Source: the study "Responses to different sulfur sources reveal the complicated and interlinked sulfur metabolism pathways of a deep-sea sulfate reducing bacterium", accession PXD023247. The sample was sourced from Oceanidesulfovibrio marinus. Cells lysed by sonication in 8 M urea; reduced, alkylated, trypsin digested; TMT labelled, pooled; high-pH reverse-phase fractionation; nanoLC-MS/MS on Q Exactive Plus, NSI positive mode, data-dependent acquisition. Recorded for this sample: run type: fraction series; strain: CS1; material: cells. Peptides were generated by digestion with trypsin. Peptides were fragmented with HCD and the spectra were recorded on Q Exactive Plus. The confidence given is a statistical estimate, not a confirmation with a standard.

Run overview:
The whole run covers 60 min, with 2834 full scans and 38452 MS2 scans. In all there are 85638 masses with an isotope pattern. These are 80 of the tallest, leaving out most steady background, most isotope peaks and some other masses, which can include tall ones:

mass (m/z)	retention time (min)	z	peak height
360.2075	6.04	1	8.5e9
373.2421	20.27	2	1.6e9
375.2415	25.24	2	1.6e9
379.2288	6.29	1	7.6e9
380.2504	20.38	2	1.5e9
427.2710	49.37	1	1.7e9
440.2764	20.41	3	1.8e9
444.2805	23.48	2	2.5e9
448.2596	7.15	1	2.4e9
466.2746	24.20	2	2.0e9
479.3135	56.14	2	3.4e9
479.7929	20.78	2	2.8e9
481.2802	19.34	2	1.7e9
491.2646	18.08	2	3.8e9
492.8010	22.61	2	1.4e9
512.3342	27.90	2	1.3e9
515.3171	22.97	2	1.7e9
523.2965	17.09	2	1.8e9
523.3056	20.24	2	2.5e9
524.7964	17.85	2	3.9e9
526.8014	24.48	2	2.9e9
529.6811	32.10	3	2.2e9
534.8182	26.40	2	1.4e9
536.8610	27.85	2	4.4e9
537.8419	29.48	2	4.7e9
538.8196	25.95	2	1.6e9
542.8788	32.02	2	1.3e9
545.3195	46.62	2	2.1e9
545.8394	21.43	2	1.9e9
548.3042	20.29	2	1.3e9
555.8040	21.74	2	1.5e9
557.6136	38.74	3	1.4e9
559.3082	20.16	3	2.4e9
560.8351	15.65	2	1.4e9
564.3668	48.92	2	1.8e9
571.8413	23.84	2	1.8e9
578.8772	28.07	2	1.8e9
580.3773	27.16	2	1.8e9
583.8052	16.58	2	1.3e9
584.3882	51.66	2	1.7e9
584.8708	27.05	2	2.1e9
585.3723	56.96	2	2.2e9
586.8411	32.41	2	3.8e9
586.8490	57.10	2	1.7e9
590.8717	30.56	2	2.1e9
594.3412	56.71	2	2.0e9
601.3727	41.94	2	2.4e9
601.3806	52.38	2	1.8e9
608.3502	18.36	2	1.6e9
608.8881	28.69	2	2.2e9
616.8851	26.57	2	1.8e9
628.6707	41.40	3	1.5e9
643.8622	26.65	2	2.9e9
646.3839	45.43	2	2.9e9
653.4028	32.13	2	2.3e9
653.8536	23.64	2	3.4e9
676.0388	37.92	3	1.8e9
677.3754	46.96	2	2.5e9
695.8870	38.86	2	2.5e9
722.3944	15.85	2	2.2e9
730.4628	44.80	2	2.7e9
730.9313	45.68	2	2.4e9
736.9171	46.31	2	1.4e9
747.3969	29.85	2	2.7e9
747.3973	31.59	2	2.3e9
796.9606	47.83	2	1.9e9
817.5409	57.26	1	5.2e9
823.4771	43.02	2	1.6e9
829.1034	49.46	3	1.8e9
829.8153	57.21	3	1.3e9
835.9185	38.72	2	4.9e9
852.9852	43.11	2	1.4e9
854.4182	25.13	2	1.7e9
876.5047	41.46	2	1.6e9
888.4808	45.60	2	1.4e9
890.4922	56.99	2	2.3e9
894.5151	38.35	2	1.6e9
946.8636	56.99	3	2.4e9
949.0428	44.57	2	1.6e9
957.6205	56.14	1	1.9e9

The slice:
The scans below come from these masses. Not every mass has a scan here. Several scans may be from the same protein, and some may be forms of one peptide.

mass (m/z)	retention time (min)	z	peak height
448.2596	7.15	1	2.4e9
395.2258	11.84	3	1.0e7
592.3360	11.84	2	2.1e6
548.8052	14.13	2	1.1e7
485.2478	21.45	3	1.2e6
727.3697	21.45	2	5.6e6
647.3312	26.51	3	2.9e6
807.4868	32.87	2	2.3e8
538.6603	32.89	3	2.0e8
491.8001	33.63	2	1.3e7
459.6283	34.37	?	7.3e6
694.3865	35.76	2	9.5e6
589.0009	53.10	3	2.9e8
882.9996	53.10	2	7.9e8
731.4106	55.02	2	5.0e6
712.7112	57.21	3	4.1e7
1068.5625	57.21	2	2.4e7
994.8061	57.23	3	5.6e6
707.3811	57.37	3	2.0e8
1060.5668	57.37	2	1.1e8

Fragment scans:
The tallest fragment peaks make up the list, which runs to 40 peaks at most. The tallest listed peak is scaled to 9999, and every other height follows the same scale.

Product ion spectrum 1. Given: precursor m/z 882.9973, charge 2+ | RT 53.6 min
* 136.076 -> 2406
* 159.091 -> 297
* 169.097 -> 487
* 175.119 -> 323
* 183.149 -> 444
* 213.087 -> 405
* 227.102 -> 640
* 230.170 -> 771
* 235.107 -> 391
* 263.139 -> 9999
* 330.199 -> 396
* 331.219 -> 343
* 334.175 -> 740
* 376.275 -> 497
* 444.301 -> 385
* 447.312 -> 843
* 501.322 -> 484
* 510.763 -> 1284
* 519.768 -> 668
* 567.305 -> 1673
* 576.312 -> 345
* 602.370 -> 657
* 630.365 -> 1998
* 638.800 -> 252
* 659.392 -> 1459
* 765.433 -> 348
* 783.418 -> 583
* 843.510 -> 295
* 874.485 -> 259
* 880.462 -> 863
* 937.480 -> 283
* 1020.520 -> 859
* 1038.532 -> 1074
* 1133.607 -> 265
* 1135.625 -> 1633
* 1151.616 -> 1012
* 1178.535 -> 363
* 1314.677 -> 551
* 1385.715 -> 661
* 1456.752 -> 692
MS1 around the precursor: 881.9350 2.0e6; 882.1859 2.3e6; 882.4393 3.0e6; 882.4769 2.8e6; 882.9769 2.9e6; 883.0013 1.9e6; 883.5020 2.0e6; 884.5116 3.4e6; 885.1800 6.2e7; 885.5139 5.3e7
Fragment assignments: 175.119 y1, 230.170 whole tag, 331.219 b1, 444.301 b2, 602.370 a4, 630.365 b4, 874.485 b6, 1135.625 y10
Match: [TMT6plex]-TLADPFAGQVTLFR [90%]
From: Elongation factor G (fusA, A0A6P1ZPD8)

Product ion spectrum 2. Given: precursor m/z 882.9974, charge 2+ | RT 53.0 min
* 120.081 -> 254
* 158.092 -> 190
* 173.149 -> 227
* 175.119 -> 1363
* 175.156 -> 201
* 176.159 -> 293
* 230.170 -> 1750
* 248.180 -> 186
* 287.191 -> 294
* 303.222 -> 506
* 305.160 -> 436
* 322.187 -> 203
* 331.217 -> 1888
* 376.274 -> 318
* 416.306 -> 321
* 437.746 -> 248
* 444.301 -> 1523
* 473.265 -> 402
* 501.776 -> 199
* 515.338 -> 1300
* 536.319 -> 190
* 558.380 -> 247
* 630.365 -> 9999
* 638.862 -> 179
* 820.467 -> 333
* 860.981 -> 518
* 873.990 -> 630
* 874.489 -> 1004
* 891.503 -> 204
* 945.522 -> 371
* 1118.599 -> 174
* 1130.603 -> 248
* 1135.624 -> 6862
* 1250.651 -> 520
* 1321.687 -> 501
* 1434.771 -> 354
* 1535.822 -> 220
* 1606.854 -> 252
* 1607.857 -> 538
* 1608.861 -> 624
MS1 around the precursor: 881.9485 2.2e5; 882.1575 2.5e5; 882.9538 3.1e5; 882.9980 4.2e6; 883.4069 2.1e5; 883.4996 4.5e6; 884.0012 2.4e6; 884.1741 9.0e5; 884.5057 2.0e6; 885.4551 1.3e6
The same precursor as scan 1. Recurring here: scan 1's b1, b2, b4, b6, y1 and y10.
Fragment assignments: 120.081 imm F, 158.092 y1-NH3, 175.119 y1, 230.170 whole tag, 303.222 a1, 305.160 y2-NH3, 322.187 y2, 331.217 b1, 416.306 a2, 437.746 y8-NH3++, 444.301 b2, 515.338 b3, 536.319 y4, 630.365 b4, 820.467 y7, 873.990 precursor-H2O++, 874.489 b6, 891.503 y8, 945.522 b7, 1118.599 y10-NH3, 1130.603 b9, 1135.624 y10, 1250.651 y11, 1321.687 y12, 1434.771 y13
Match: [TMT6plex]-TLADPFAGQVTLFR [99%]
From: Elongation factor G (fusA, A0A6P1ZPD8)

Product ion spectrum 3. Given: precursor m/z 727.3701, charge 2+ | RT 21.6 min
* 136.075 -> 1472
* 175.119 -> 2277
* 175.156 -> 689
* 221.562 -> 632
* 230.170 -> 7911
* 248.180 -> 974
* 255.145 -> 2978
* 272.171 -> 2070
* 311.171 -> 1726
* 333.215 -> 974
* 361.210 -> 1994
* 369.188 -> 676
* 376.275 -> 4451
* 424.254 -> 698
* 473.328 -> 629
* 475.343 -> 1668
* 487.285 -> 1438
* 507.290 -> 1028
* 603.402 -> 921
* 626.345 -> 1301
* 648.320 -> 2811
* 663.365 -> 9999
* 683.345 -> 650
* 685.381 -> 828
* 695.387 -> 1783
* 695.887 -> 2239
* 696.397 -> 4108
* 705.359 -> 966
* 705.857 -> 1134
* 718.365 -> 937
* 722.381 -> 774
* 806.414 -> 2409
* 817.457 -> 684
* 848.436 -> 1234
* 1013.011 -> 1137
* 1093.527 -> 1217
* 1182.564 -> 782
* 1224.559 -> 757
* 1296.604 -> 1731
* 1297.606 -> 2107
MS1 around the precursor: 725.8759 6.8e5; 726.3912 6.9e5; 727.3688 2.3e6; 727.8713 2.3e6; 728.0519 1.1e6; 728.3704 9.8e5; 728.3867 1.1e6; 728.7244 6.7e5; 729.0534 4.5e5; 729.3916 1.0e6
Fragment assignments: 136.075 imm Y, 175.119 y1, 230.170 whole tag, 255.145 y2-NH3, 272.171 y2, 333.215 a1, 361.210 b1, 369.188 y3-NH3, 648.320 b4, 718.365 precursor-H2O++, 806.414 y7, 848.436 b6, 1093.527 y10, 1182.564 b9
Match: [TMT6plex]-MTADTVYGNPR [99%]
From: Elongation factor G (fusA, A0A6P1ZPD8)

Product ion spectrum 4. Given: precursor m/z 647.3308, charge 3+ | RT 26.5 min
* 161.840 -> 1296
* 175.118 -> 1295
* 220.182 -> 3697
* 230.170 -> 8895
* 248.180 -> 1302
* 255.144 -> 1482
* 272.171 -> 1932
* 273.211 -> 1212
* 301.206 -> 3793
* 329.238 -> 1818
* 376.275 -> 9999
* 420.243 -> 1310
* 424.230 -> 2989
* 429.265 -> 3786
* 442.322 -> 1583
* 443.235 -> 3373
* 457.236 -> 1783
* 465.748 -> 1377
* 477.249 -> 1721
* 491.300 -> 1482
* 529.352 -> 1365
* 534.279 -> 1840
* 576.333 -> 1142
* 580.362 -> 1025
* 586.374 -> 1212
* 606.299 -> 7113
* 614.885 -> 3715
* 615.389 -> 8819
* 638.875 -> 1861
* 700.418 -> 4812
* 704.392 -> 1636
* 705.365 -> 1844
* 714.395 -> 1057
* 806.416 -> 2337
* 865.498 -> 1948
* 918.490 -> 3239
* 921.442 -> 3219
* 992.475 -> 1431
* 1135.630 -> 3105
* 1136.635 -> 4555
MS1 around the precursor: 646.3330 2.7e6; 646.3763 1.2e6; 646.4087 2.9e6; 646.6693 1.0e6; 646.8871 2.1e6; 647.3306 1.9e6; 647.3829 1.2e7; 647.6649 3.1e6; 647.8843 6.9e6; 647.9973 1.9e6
Against scan 3, this peptide measures about 486.24 Da heavier. Shared peaks include scan 3's y1, y2 and y7.
Fragment assignments: 175.118 y1, 230.170 whole tag, 255.144 y2-NH3, 272.171 y2, 329.238 b1, 442.322 b2, 443.235 y4, 529.352 b3, 586.374 b4, 606.299 y5, 700.418 b5, 705.365 y6, 806.416 y7, 921.442 y8, 992.475 y9
Match: [TMT6plex]-VLSGNM[Oxidation]TADTVYGNPR [99%]
From: Elongation factor G (fusA, A0A6P1ZPD8)
Likely interfering peptide: [TMT6plex]-AQFQVDK[TMT6plex] [z=2] - 376.275 y1, 429.265 b2, 491.300 y2, 576.333 b3, 704.392 b4, 865.498 y5, 918.490 b6

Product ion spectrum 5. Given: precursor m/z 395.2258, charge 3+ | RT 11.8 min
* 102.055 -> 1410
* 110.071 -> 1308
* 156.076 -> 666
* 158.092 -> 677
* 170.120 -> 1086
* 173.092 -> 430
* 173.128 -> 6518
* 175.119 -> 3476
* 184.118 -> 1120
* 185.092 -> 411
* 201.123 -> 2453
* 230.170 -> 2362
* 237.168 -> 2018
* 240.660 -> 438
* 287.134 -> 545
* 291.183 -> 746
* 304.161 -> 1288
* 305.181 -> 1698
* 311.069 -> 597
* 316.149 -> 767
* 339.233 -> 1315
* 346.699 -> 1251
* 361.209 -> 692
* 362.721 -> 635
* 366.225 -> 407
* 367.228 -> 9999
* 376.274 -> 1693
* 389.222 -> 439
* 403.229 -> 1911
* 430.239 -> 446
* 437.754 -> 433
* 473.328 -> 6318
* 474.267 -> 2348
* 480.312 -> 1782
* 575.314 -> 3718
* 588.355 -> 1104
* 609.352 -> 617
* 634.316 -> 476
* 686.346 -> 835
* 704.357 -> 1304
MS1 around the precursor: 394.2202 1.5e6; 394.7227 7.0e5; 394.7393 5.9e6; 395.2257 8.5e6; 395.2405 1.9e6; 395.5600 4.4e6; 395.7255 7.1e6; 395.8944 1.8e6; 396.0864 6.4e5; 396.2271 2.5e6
Fragment assignments: 102.055 imm E, 110.071 imm H, 158.092 y1-NH3, 173.092 int(TA), 175.119 y1, 184.118 b1++, 230.170 whole tag, 240.660 b2++, 287.134 y2-NH3, 304.161 y2, 305.181 b3++, 339.233 a1, 346.699 b4-H2O++, 367.228 b1, 389.222 precursor-H2O+++, 403.229 y3, 474.267 y4, 480.312 b2, 575.314 y5, 609.352 b3, 686.346 y6-H2O, 704.357 y6
Match: [TMT6plex]-HIETAVER [99%]
From: Elongation factor G (fusA, A0A6P1ZPD8)

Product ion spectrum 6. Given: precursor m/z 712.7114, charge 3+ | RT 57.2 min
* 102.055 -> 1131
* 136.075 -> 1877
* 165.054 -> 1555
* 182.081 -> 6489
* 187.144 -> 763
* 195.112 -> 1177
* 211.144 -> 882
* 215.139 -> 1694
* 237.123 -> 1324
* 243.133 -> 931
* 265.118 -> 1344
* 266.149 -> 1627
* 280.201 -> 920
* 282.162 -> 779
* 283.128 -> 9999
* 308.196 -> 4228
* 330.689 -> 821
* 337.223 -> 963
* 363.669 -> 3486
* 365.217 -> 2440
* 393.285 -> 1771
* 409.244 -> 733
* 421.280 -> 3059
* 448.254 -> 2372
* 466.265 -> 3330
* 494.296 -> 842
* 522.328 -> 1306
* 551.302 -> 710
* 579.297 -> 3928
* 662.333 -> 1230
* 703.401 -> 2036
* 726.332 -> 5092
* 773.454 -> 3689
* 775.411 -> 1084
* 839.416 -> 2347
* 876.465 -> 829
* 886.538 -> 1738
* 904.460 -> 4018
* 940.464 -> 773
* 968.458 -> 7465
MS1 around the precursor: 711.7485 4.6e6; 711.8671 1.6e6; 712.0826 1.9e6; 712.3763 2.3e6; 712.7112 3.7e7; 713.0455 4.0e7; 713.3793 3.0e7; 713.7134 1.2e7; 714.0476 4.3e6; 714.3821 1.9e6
Fragment assignments: 102.055 imm E, 136.075 imm Y, 182.081 y1, 187.144 int(IT-CO), 195.112 int(PP), 211.144 int(PL), 215.139 int(IT), 243.133 int(LE), 265.118 y2-H2O, 266.149 int(PPA), 283.128 y2, 308.196 int(PPL), 365.217 int(PPAV), 409.244 int(TPPL), 421.280 int(PPLI), 466.265 int(PPAVT), 522.328 int(PPLIT), 551.302 a3, 579.297 b3, 662.333 b4-CH4SO, 703.401 y6, 726.332 b4, 839.416 b5, 904.460 b6-CH4SO, 940.464 a6, 968.458 b6
Match: [TMT6plex]-DSFM[Oxidation]LEPPAVTPPLITY [90%]
From: Elongation factor G (fusA, A0A6P1ZPD8)

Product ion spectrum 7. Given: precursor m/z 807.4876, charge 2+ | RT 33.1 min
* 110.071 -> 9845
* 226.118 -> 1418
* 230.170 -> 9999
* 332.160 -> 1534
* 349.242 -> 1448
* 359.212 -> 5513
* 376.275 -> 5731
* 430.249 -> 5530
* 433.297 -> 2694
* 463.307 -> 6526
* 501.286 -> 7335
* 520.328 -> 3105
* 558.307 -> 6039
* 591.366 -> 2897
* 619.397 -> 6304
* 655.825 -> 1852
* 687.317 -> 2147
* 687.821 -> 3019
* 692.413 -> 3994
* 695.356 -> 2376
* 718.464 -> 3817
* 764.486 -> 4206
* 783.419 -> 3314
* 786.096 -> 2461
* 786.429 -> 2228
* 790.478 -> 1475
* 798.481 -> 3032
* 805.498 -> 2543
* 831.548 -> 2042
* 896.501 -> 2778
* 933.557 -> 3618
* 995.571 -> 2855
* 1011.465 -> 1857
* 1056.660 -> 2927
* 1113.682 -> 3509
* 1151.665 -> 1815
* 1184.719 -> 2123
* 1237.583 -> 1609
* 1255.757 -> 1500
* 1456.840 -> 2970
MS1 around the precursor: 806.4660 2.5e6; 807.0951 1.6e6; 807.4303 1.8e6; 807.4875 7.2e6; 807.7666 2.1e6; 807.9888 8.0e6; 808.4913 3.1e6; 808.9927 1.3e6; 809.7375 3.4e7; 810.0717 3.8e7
Fragment assignments: 226.118 int(AGP), 230.170 whole tag, 359.212 b1, 376.275 y1, 430.249 b2, 463.307 y2, 501.286 b3, 558.307 b4, 619.397 y4, 718.464 y5, 783.419 b7, 798.481 precursor-H2O++, 831.548 y6, 896.501 b8, 995.571 b9, 1056.660 y9, 1113.682 y10, 1151.665 b11, 1184.719 y11, 1255.757 y12
Match: [TMT6plex]-EAAGPGAIVGVSK[TMT6plex] [99%]
From: Elongation factor G (fusA, A0A6P1ZPD8)
Likely interfering peptide: [TMT6plex]-FAM[Oxidation]ASEEPQHIQLTASGK[TMT6plex] [z=3] - 433.297 y2, 520.328 y3, 591.366 y4, 692.413 y5, 805.498 y6, 933.557 y7, 1011.465 b7

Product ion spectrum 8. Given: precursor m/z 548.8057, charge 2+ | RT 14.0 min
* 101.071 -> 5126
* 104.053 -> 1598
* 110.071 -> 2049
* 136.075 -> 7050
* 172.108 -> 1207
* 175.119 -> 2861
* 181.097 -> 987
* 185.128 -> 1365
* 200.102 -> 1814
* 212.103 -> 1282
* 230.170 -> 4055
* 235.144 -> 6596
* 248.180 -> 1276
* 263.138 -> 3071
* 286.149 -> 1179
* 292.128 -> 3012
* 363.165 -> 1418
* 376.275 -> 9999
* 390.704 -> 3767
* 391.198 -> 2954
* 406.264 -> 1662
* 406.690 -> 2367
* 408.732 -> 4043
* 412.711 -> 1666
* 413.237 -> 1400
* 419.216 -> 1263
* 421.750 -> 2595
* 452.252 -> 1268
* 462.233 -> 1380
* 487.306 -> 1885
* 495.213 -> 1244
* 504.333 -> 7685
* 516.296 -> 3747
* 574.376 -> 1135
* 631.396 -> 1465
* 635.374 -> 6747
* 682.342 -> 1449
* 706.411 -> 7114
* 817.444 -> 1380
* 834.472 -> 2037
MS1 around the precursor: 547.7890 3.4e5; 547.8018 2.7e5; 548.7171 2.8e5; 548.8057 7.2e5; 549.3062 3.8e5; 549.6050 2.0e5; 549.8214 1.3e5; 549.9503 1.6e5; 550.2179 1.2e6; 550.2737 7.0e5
Fragment assignments: 101.071 imm Q, 104.053 imm M, 136.075 imm Y, 172.108 int(QA-CO), 200.102 int(QA), 230.170 whole tag, 235.144 a2, 263.138 b2, 292.128 int(YQ), 363.165 int(YQA), 376.275 y1, 391.198 b3, 462.233 b4, 487.306 y2-NH3, 504.333 y2, 635.374 y3, 706.411 y4, 817.444 y5-NH3, 834.472 y5
Match: VYQAMQK[TMT6plex] [98%]
From: Elongation factor G (fusA, A0A6P1ZPD8)

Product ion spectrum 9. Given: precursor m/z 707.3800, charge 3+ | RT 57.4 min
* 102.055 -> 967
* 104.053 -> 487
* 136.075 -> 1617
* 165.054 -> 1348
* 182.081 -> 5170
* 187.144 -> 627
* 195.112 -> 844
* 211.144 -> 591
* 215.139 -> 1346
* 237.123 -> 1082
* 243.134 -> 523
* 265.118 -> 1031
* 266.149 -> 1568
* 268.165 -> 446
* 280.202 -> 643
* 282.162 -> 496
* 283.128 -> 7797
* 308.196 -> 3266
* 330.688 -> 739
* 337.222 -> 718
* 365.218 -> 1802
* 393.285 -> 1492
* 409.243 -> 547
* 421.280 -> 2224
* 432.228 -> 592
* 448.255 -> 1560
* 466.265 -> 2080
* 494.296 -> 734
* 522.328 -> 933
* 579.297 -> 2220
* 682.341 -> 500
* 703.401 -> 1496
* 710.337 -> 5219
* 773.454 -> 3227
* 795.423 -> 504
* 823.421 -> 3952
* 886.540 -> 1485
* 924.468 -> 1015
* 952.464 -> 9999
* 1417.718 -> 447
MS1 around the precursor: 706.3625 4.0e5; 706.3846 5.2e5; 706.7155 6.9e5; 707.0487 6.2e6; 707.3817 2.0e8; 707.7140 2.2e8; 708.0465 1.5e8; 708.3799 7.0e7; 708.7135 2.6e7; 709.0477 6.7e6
Against scan 6, this peptide measures about 15.99 Da lighter. Shared peaks include scan 6's b3, y1, y2 and y6. Moved by the same mass: that scan's b4 to 710.337, b5 to 823.421, b6 to 952.464.
Fragment assignments: 102.055 imm E, 104.053 imm M, 136.075 imm Y, 182.081 y1, 187.144 int(IT-CO), 195.112 int(PP), 211.144 int(PL), 215.139 int(IT), 243.134 int(LE), 265.118 y2-H2O, 266.149 int(PPA), 268.165 int(PAV), 283.128 y2, 308.196 int(PPL), 365.218 int(PPAV), 409.243 int(TPPL), 421.280 int(PPLI), 432.228 b2, 466.265 int(PPAVT), 522.328 int(PPLIT), 579.297 b3, 682.341 a4, 703.401 y6, 710.337 b4, 795.423 a5, 823.421 b5, 924.468 a6, 952.464 b6, 1417.718 b11
Match: [TMT6plex]-DSFMLEPPAVTPPLITY [99%]
From: Elongation factor G (fusA, A0A6P1ZPD8)

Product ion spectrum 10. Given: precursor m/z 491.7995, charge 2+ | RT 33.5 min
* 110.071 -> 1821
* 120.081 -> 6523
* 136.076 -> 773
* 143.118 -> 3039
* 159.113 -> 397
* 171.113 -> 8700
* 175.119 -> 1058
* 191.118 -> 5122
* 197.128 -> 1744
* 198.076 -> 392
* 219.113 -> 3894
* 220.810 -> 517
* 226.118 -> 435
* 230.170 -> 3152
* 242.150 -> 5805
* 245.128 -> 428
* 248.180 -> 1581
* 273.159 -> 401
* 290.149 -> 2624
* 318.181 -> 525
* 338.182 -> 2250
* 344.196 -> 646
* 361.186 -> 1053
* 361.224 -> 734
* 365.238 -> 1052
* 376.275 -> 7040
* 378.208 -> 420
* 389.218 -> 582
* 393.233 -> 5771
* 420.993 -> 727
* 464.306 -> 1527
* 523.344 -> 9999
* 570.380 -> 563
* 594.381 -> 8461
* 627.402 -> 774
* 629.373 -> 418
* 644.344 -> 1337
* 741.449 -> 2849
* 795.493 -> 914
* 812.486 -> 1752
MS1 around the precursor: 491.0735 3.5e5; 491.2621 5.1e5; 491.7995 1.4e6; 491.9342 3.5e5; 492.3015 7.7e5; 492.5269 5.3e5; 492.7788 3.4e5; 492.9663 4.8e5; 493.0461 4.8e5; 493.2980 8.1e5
Fragment assignments: 120.081 imm F, 143.118 a2, 171.113 b2, 191.118 int(AF-CO), 219.113 int(AF), 230.170 whole tag, 242.150 b3, 290.149 int(AAF), 361.186 int(AAFA), 361.224 a4, 376.275 y1, 389.218 b4, 523.344 y2, 594.381 y3, 741.449 y4, 812.486 y5
Match: VAAFAFK[TMT6plex] [98%]
From: Elongation factor G (fusA, A0A6P1ZPD8)

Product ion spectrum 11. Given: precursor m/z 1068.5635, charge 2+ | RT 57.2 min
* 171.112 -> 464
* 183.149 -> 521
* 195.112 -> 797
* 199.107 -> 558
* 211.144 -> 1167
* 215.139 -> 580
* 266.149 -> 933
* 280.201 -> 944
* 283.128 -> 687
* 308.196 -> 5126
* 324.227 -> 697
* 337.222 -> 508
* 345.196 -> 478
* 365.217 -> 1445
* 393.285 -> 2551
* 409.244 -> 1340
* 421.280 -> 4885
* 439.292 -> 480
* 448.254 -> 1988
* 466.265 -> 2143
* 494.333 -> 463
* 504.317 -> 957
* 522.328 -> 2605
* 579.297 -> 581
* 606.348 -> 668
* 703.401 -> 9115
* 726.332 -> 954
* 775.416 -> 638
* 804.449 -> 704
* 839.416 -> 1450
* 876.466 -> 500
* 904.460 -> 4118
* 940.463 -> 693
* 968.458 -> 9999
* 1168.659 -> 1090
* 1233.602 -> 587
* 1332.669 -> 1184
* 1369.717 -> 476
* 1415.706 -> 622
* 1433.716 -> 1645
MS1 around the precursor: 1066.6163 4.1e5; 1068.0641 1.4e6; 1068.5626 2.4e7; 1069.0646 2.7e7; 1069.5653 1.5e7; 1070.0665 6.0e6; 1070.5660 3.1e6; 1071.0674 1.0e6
The same neutral mass as scan 6, in a different charge state and at about the same time. Shared peaks include that scan's b3, b4, b5, b6, y2 and y6.
Fragment assignments: 171.112 int(AV), 183.149 int(PL-CO), 195.112 int(PP), 199.107 int(TP), 211.144 int(PL), 215.139 int(IT), 266.149 int(PPA), 283.128 y2, 308.196 int(PPL), 324.227 int(PLI), 345.196 b1, 365.217 int(PPAV), 409.244 int(TPPL), 421.280 int(PPLI), 466.265 int(PPAVT), 522.328 int(PPLIT), 579.297 b3, 606.348 y5, 703.401 y6, 726.332 b4, 775.416 b5-CH4SO, 804.449 y7, 839.416 b5, 904.460 b6-CH4SO, 940.463 a6, 968.458 b6, 1168.659 y11, 1233.602 b9, 1332.669 b10, 1369.717 b11-CH4SO, 1415.706 b11-H2O, 1433.716 b11
Match: [TMT6plex]-DSFM[Oxidation]LEPPAVTPPLITY [99%]
From: Elongation factor G (fusA, A0A6P1ZPD8)

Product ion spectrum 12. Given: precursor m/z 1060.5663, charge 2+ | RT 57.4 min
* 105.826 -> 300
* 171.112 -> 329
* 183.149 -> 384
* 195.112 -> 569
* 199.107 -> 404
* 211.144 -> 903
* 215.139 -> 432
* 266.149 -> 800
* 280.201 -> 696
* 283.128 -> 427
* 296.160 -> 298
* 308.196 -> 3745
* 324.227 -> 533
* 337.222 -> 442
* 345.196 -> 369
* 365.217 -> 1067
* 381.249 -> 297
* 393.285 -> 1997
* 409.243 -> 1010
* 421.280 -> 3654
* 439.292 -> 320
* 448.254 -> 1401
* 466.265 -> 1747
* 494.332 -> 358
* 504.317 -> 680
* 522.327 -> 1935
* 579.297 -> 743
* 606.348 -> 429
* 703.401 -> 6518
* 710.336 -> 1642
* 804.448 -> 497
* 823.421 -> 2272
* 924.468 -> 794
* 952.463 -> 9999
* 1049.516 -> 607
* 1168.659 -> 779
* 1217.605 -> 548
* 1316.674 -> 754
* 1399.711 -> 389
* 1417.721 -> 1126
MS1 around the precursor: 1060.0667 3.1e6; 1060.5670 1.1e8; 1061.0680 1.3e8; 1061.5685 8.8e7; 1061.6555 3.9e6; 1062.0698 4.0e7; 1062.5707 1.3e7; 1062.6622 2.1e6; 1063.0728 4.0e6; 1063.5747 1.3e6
Same neutral mass as scan 9, in a different charge state and at about the same time. The peaks in common include that scan's b3, b4, b5, b6, b11, y2 and y6.
Fragment assignments: 171.112 int(AV), 183.149 int(PL-CO), 195.112 int(PP), 199.107 int(TP), 211.144 int(PL), 215.139 int(IT), 266.149 int(PPA), 283.128 y2, 296.160 int(TPP), 308.196 int(PPL), 324.227 int(PLI), 345.196 b1, 365.217 int(PPAV), 409.243 int(TPPL), 421.280 int(PPLI), 466.265 int(PPAVT), 522.327 int(PPLIT), 579.297 b3, 606.348 y5, 703.401 y6, 710.336 b4, 804.448 y7, 823.421 b5, 924.468 a6, 952.463 b6, 1049.516 b7, 1168.659 y11, 1217.605 b9, 1316.674 b10, 1399.711 b11-H2O, 1417.721 b11
Match: [TMT6plex]-DSFMLEPPAVTPPLITY [99%]
From: Elongation factor G (fusA, A0A6P1ZPD8)

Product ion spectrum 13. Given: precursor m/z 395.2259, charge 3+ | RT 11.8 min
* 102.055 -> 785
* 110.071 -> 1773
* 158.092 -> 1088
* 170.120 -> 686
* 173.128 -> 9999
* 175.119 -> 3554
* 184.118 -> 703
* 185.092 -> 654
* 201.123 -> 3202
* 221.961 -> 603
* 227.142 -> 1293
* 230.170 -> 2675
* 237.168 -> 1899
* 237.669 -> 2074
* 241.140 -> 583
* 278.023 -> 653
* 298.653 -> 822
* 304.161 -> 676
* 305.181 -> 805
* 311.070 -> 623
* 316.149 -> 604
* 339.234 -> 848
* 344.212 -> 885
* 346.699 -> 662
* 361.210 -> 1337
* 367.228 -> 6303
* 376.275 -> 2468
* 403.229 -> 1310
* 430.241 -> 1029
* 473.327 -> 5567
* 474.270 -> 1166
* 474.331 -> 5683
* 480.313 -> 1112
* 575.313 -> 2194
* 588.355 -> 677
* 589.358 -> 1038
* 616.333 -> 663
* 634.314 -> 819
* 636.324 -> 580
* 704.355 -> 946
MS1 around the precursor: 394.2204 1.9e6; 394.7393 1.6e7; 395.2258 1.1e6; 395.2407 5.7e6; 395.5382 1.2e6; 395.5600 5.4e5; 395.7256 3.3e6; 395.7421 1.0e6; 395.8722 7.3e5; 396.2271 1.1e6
Same precursor as scan 5 and at about the same time. The peaks in common include that scan's b2, b3++, y1, y2, y3, y4, y5 and y6.
Fragment assignments: 102.055 imm E, 110.071 imm H, 158.092 y1-NH3, 175.119 y1, 184.118 b1++, 230.170 whole tag, 304.161 y2, 305.181 b3++, 339.234 a1, 346.699 b4-H2O++, 367.228 b1, 403.229 y3, 474.270 y4, 480.313 b2, 575.313 y5, 704.355 y6
Match: [TMT6plex]-HIETAVER [99%]
From: Elongation factor G (fusA, A0A6P1ZPD8)

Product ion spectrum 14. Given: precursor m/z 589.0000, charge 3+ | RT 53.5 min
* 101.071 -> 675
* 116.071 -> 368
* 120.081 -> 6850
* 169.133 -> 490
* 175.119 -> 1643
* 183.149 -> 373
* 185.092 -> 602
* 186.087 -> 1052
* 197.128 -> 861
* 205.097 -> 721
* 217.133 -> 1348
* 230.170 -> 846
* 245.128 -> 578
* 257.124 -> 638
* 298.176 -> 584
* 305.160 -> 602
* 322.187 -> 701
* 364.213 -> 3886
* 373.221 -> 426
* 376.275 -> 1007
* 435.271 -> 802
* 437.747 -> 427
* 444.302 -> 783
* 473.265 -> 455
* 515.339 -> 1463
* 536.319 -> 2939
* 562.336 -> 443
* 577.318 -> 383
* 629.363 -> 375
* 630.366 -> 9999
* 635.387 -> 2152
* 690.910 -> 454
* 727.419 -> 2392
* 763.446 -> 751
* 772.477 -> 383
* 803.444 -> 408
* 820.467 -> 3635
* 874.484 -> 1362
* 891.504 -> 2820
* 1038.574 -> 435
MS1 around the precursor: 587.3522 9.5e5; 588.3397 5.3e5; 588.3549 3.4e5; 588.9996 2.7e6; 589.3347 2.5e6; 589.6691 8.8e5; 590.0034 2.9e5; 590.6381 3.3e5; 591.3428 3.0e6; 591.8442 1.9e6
The same neutral mass as scan 1, at another charge and at about the same time. Shared peaks include that scan's b2, b4, b6 and y1.
Fragment assignments: 101.071 imm Q, 120.081 imm F, 175.119 y1, 186.087 int(GQ), 217.133 int(PF-CO), 230.170 whole tag, 245.128 int(PF), 257.124 int(AGQ), 305.160 y2-NH3, 322.187 y2, 373.221 y6-H2O++, 435.271 y3, 437.747 y8-NH3++, 444.302 b2, 515.339 b3, 536.319 y4, 630.366 b4, 635.387 y5, 727.419 b5, 763.446 y6, 803.444 y7-NH3, 820.467 y7, 874.484 b6, 891.504 y8, 1038.574 y9
Match: [TMT6plex]-TLADPFAGQVTLFR [99%]
From: Elongation factor G (fusA, A0A6P1ZPD8)

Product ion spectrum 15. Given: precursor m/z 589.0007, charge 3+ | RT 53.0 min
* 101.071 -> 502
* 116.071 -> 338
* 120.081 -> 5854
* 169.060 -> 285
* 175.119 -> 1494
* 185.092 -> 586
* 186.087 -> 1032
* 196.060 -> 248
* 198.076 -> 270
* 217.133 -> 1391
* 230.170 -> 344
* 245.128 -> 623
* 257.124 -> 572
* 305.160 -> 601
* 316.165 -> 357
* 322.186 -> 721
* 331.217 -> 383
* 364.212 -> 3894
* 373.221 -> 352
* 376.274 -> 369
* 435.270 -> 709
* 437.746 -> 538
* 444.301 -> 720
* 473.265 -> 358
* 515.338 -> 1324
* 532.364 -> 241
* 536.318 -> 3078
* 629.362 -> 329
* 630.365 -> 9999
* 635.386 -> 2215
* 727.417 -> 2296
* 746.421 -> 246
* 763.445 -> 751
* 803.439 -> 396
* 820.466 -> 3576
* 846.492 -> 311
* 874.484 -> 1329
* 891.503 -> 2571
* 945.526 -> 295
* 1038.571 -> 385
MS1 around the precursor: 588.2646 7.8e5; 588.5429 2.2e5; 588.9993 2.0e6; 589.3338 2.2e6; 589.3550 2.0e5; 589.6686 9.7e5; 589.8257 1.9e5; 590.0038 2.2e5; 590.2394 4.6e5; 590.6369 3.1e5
The same neutral mass as scan 2, in a different charge state and at about the same time. The peaks in common include that scan's b4, b6, b7, y1, y2, y4, y7 and y8.
Fragment assignments: 101.071 imm Q, 120.081 imm F, 175.119 y1, 186.087 int(GQ), 217.133 int(PF-CO), 230.170 whole tag, 245.128 int(PF), 257.124 int(AGQ), 305.160 y2-NH3, 316.165 int(PFA), 322.186 y2, 331.217 b1, 373.221 y6-H2O++, 435.270 y3, 437.746 y8-NH3++, 444.301 b2, 515.338 b3, 536.318 y4, 630.365 b4, 635.386 y5, 727.417 b5, 746.421 y6-NH3, 763.445 y6, 803.439 y7-NH3, 820.466 y7, 846.492 a6, 874.484 b6, 891.503 y8, 945.526 b7, 1038.571 y9
Match: [TMT6plex]-TLADPFAGQVTLFR [99%]
From: Elongation factor G (fusA, A0A6P1ZPD8)

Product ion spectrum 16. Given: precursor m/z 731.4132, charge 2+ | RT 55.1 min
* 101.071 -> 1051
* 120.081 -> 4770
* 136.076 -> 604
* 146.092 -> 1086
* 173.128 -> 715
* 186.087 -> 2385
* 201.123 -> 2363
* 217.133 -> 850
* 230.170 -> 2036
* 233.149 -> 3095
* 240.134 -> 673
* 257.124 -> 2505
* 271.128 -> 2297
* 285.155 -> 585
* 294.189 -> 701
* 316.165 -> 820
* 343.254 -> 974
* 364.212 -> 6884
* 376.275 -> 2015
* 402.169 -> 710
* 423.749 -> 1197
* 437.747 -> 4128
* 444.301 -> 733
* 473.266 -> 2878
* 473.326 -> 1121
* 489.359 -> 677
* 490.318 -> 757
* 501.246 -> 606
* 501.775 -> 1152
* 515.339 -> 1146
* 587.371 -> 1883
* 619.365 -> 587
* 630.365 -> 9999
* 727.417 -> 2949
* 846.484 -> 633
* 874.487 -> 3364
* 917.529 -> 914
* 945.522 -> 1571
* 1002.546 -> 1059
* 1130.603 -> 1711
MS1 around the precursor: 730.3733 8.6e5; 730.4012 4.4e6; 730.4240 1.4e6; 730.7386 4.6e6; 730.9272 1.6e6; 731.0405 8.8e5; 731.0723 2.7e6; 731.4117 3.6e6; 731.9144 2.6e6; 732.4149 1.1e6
Against scan 14, the neutral mass is about 303.17 Da lighter. Recurring here: that scan's b2, b3, b4, b5 and b6. Shifted by that mass: that scan's y4 to 233.149 (y2 here).
Fragment assignments: 101.071 imm Q, 120.081 imm F, 230.170 whole tag, 233.149 y2, 257.124 int(AGQ), 285.155 int(GQV), 316.165 int(PFA), 444.301 b2, 501.246 int(PFAGQ), 515.339 b3, 630.365 b4, 727.417 b5, 874.487 b6, 917.529 a7, 945.522 b7, 1002.546 b8, 1130.603 b9
Match: [TMT6plex]-TLADPFAGQVTL [98%]
From: Elongation factor G (fusA, A0A6P1ZPD8)

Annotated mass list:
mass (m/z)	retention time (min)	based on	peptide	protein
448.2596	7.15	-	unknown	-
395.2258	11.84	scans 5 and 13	[TMT6plex]-HIETAVER	fusA
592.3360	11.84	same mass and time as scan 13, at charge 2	[TMT6plex]-HIETAVER	fusA
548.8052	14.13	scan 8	VYQAMQK[TMT6plex]	fusA
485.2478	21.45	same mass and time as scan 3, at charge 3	[TMT6plex]-MTADTVYGNPR	fusA
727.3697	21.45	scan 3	[TMT6plex]-MTADTVYGNPR	fusA
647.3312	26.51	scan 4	[TMT6plex]-VLSGNM[Oxidation]TADTVYGNPR	fusA
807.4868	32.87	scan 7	[TMT6plex]-EAAGPGAIVGVSK[TMT6plex]	fusA
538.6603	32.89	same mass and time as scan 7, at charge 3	[TMT6plex]-EAAGPGAIVGVSK[TMT6plex]	fusA
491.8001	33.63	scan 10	VAAFAFK[TMT6plex]	fusA
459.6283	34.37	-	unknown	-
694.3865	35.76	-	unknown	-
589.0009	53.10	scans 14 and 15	[TMT6plex]-TLADPFAGQVTLFR	fusA
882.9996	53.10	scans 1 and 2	[TMT6plex]-TLADPFAGQVTLFR	fusA
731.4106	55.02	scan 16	[TMT6plex]-TLADPFAGQVTL	fusA
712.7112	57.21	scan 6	[TMT6plex]-DSFM[Oxidation]LEPPAVTPPLITY	fusA
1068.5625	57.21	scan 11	[TMT6plex]-DSFM[Oxidation]LEPPAVTPPLITY	fusA
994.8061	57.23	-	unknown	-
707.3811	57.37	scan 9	[TMT6plex]-DSFMLEPPAVTPPLITY	fusA
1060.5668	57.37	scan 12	[TMT6plex]-DSFMLEPPAVTPPLITY	fusA

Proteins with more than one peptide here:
- Scans 1, 2, 3, 4, 5, 6, 7, 8, 9, 10, 11, 12, 13, 14, 15 and 16: 9 peptides of Elongation factor G (fusA, A0A6P1ZPD8). These scans cover residues 299-335, 358-370, 385-401, 414-420 and 448-455 of its 686 residues.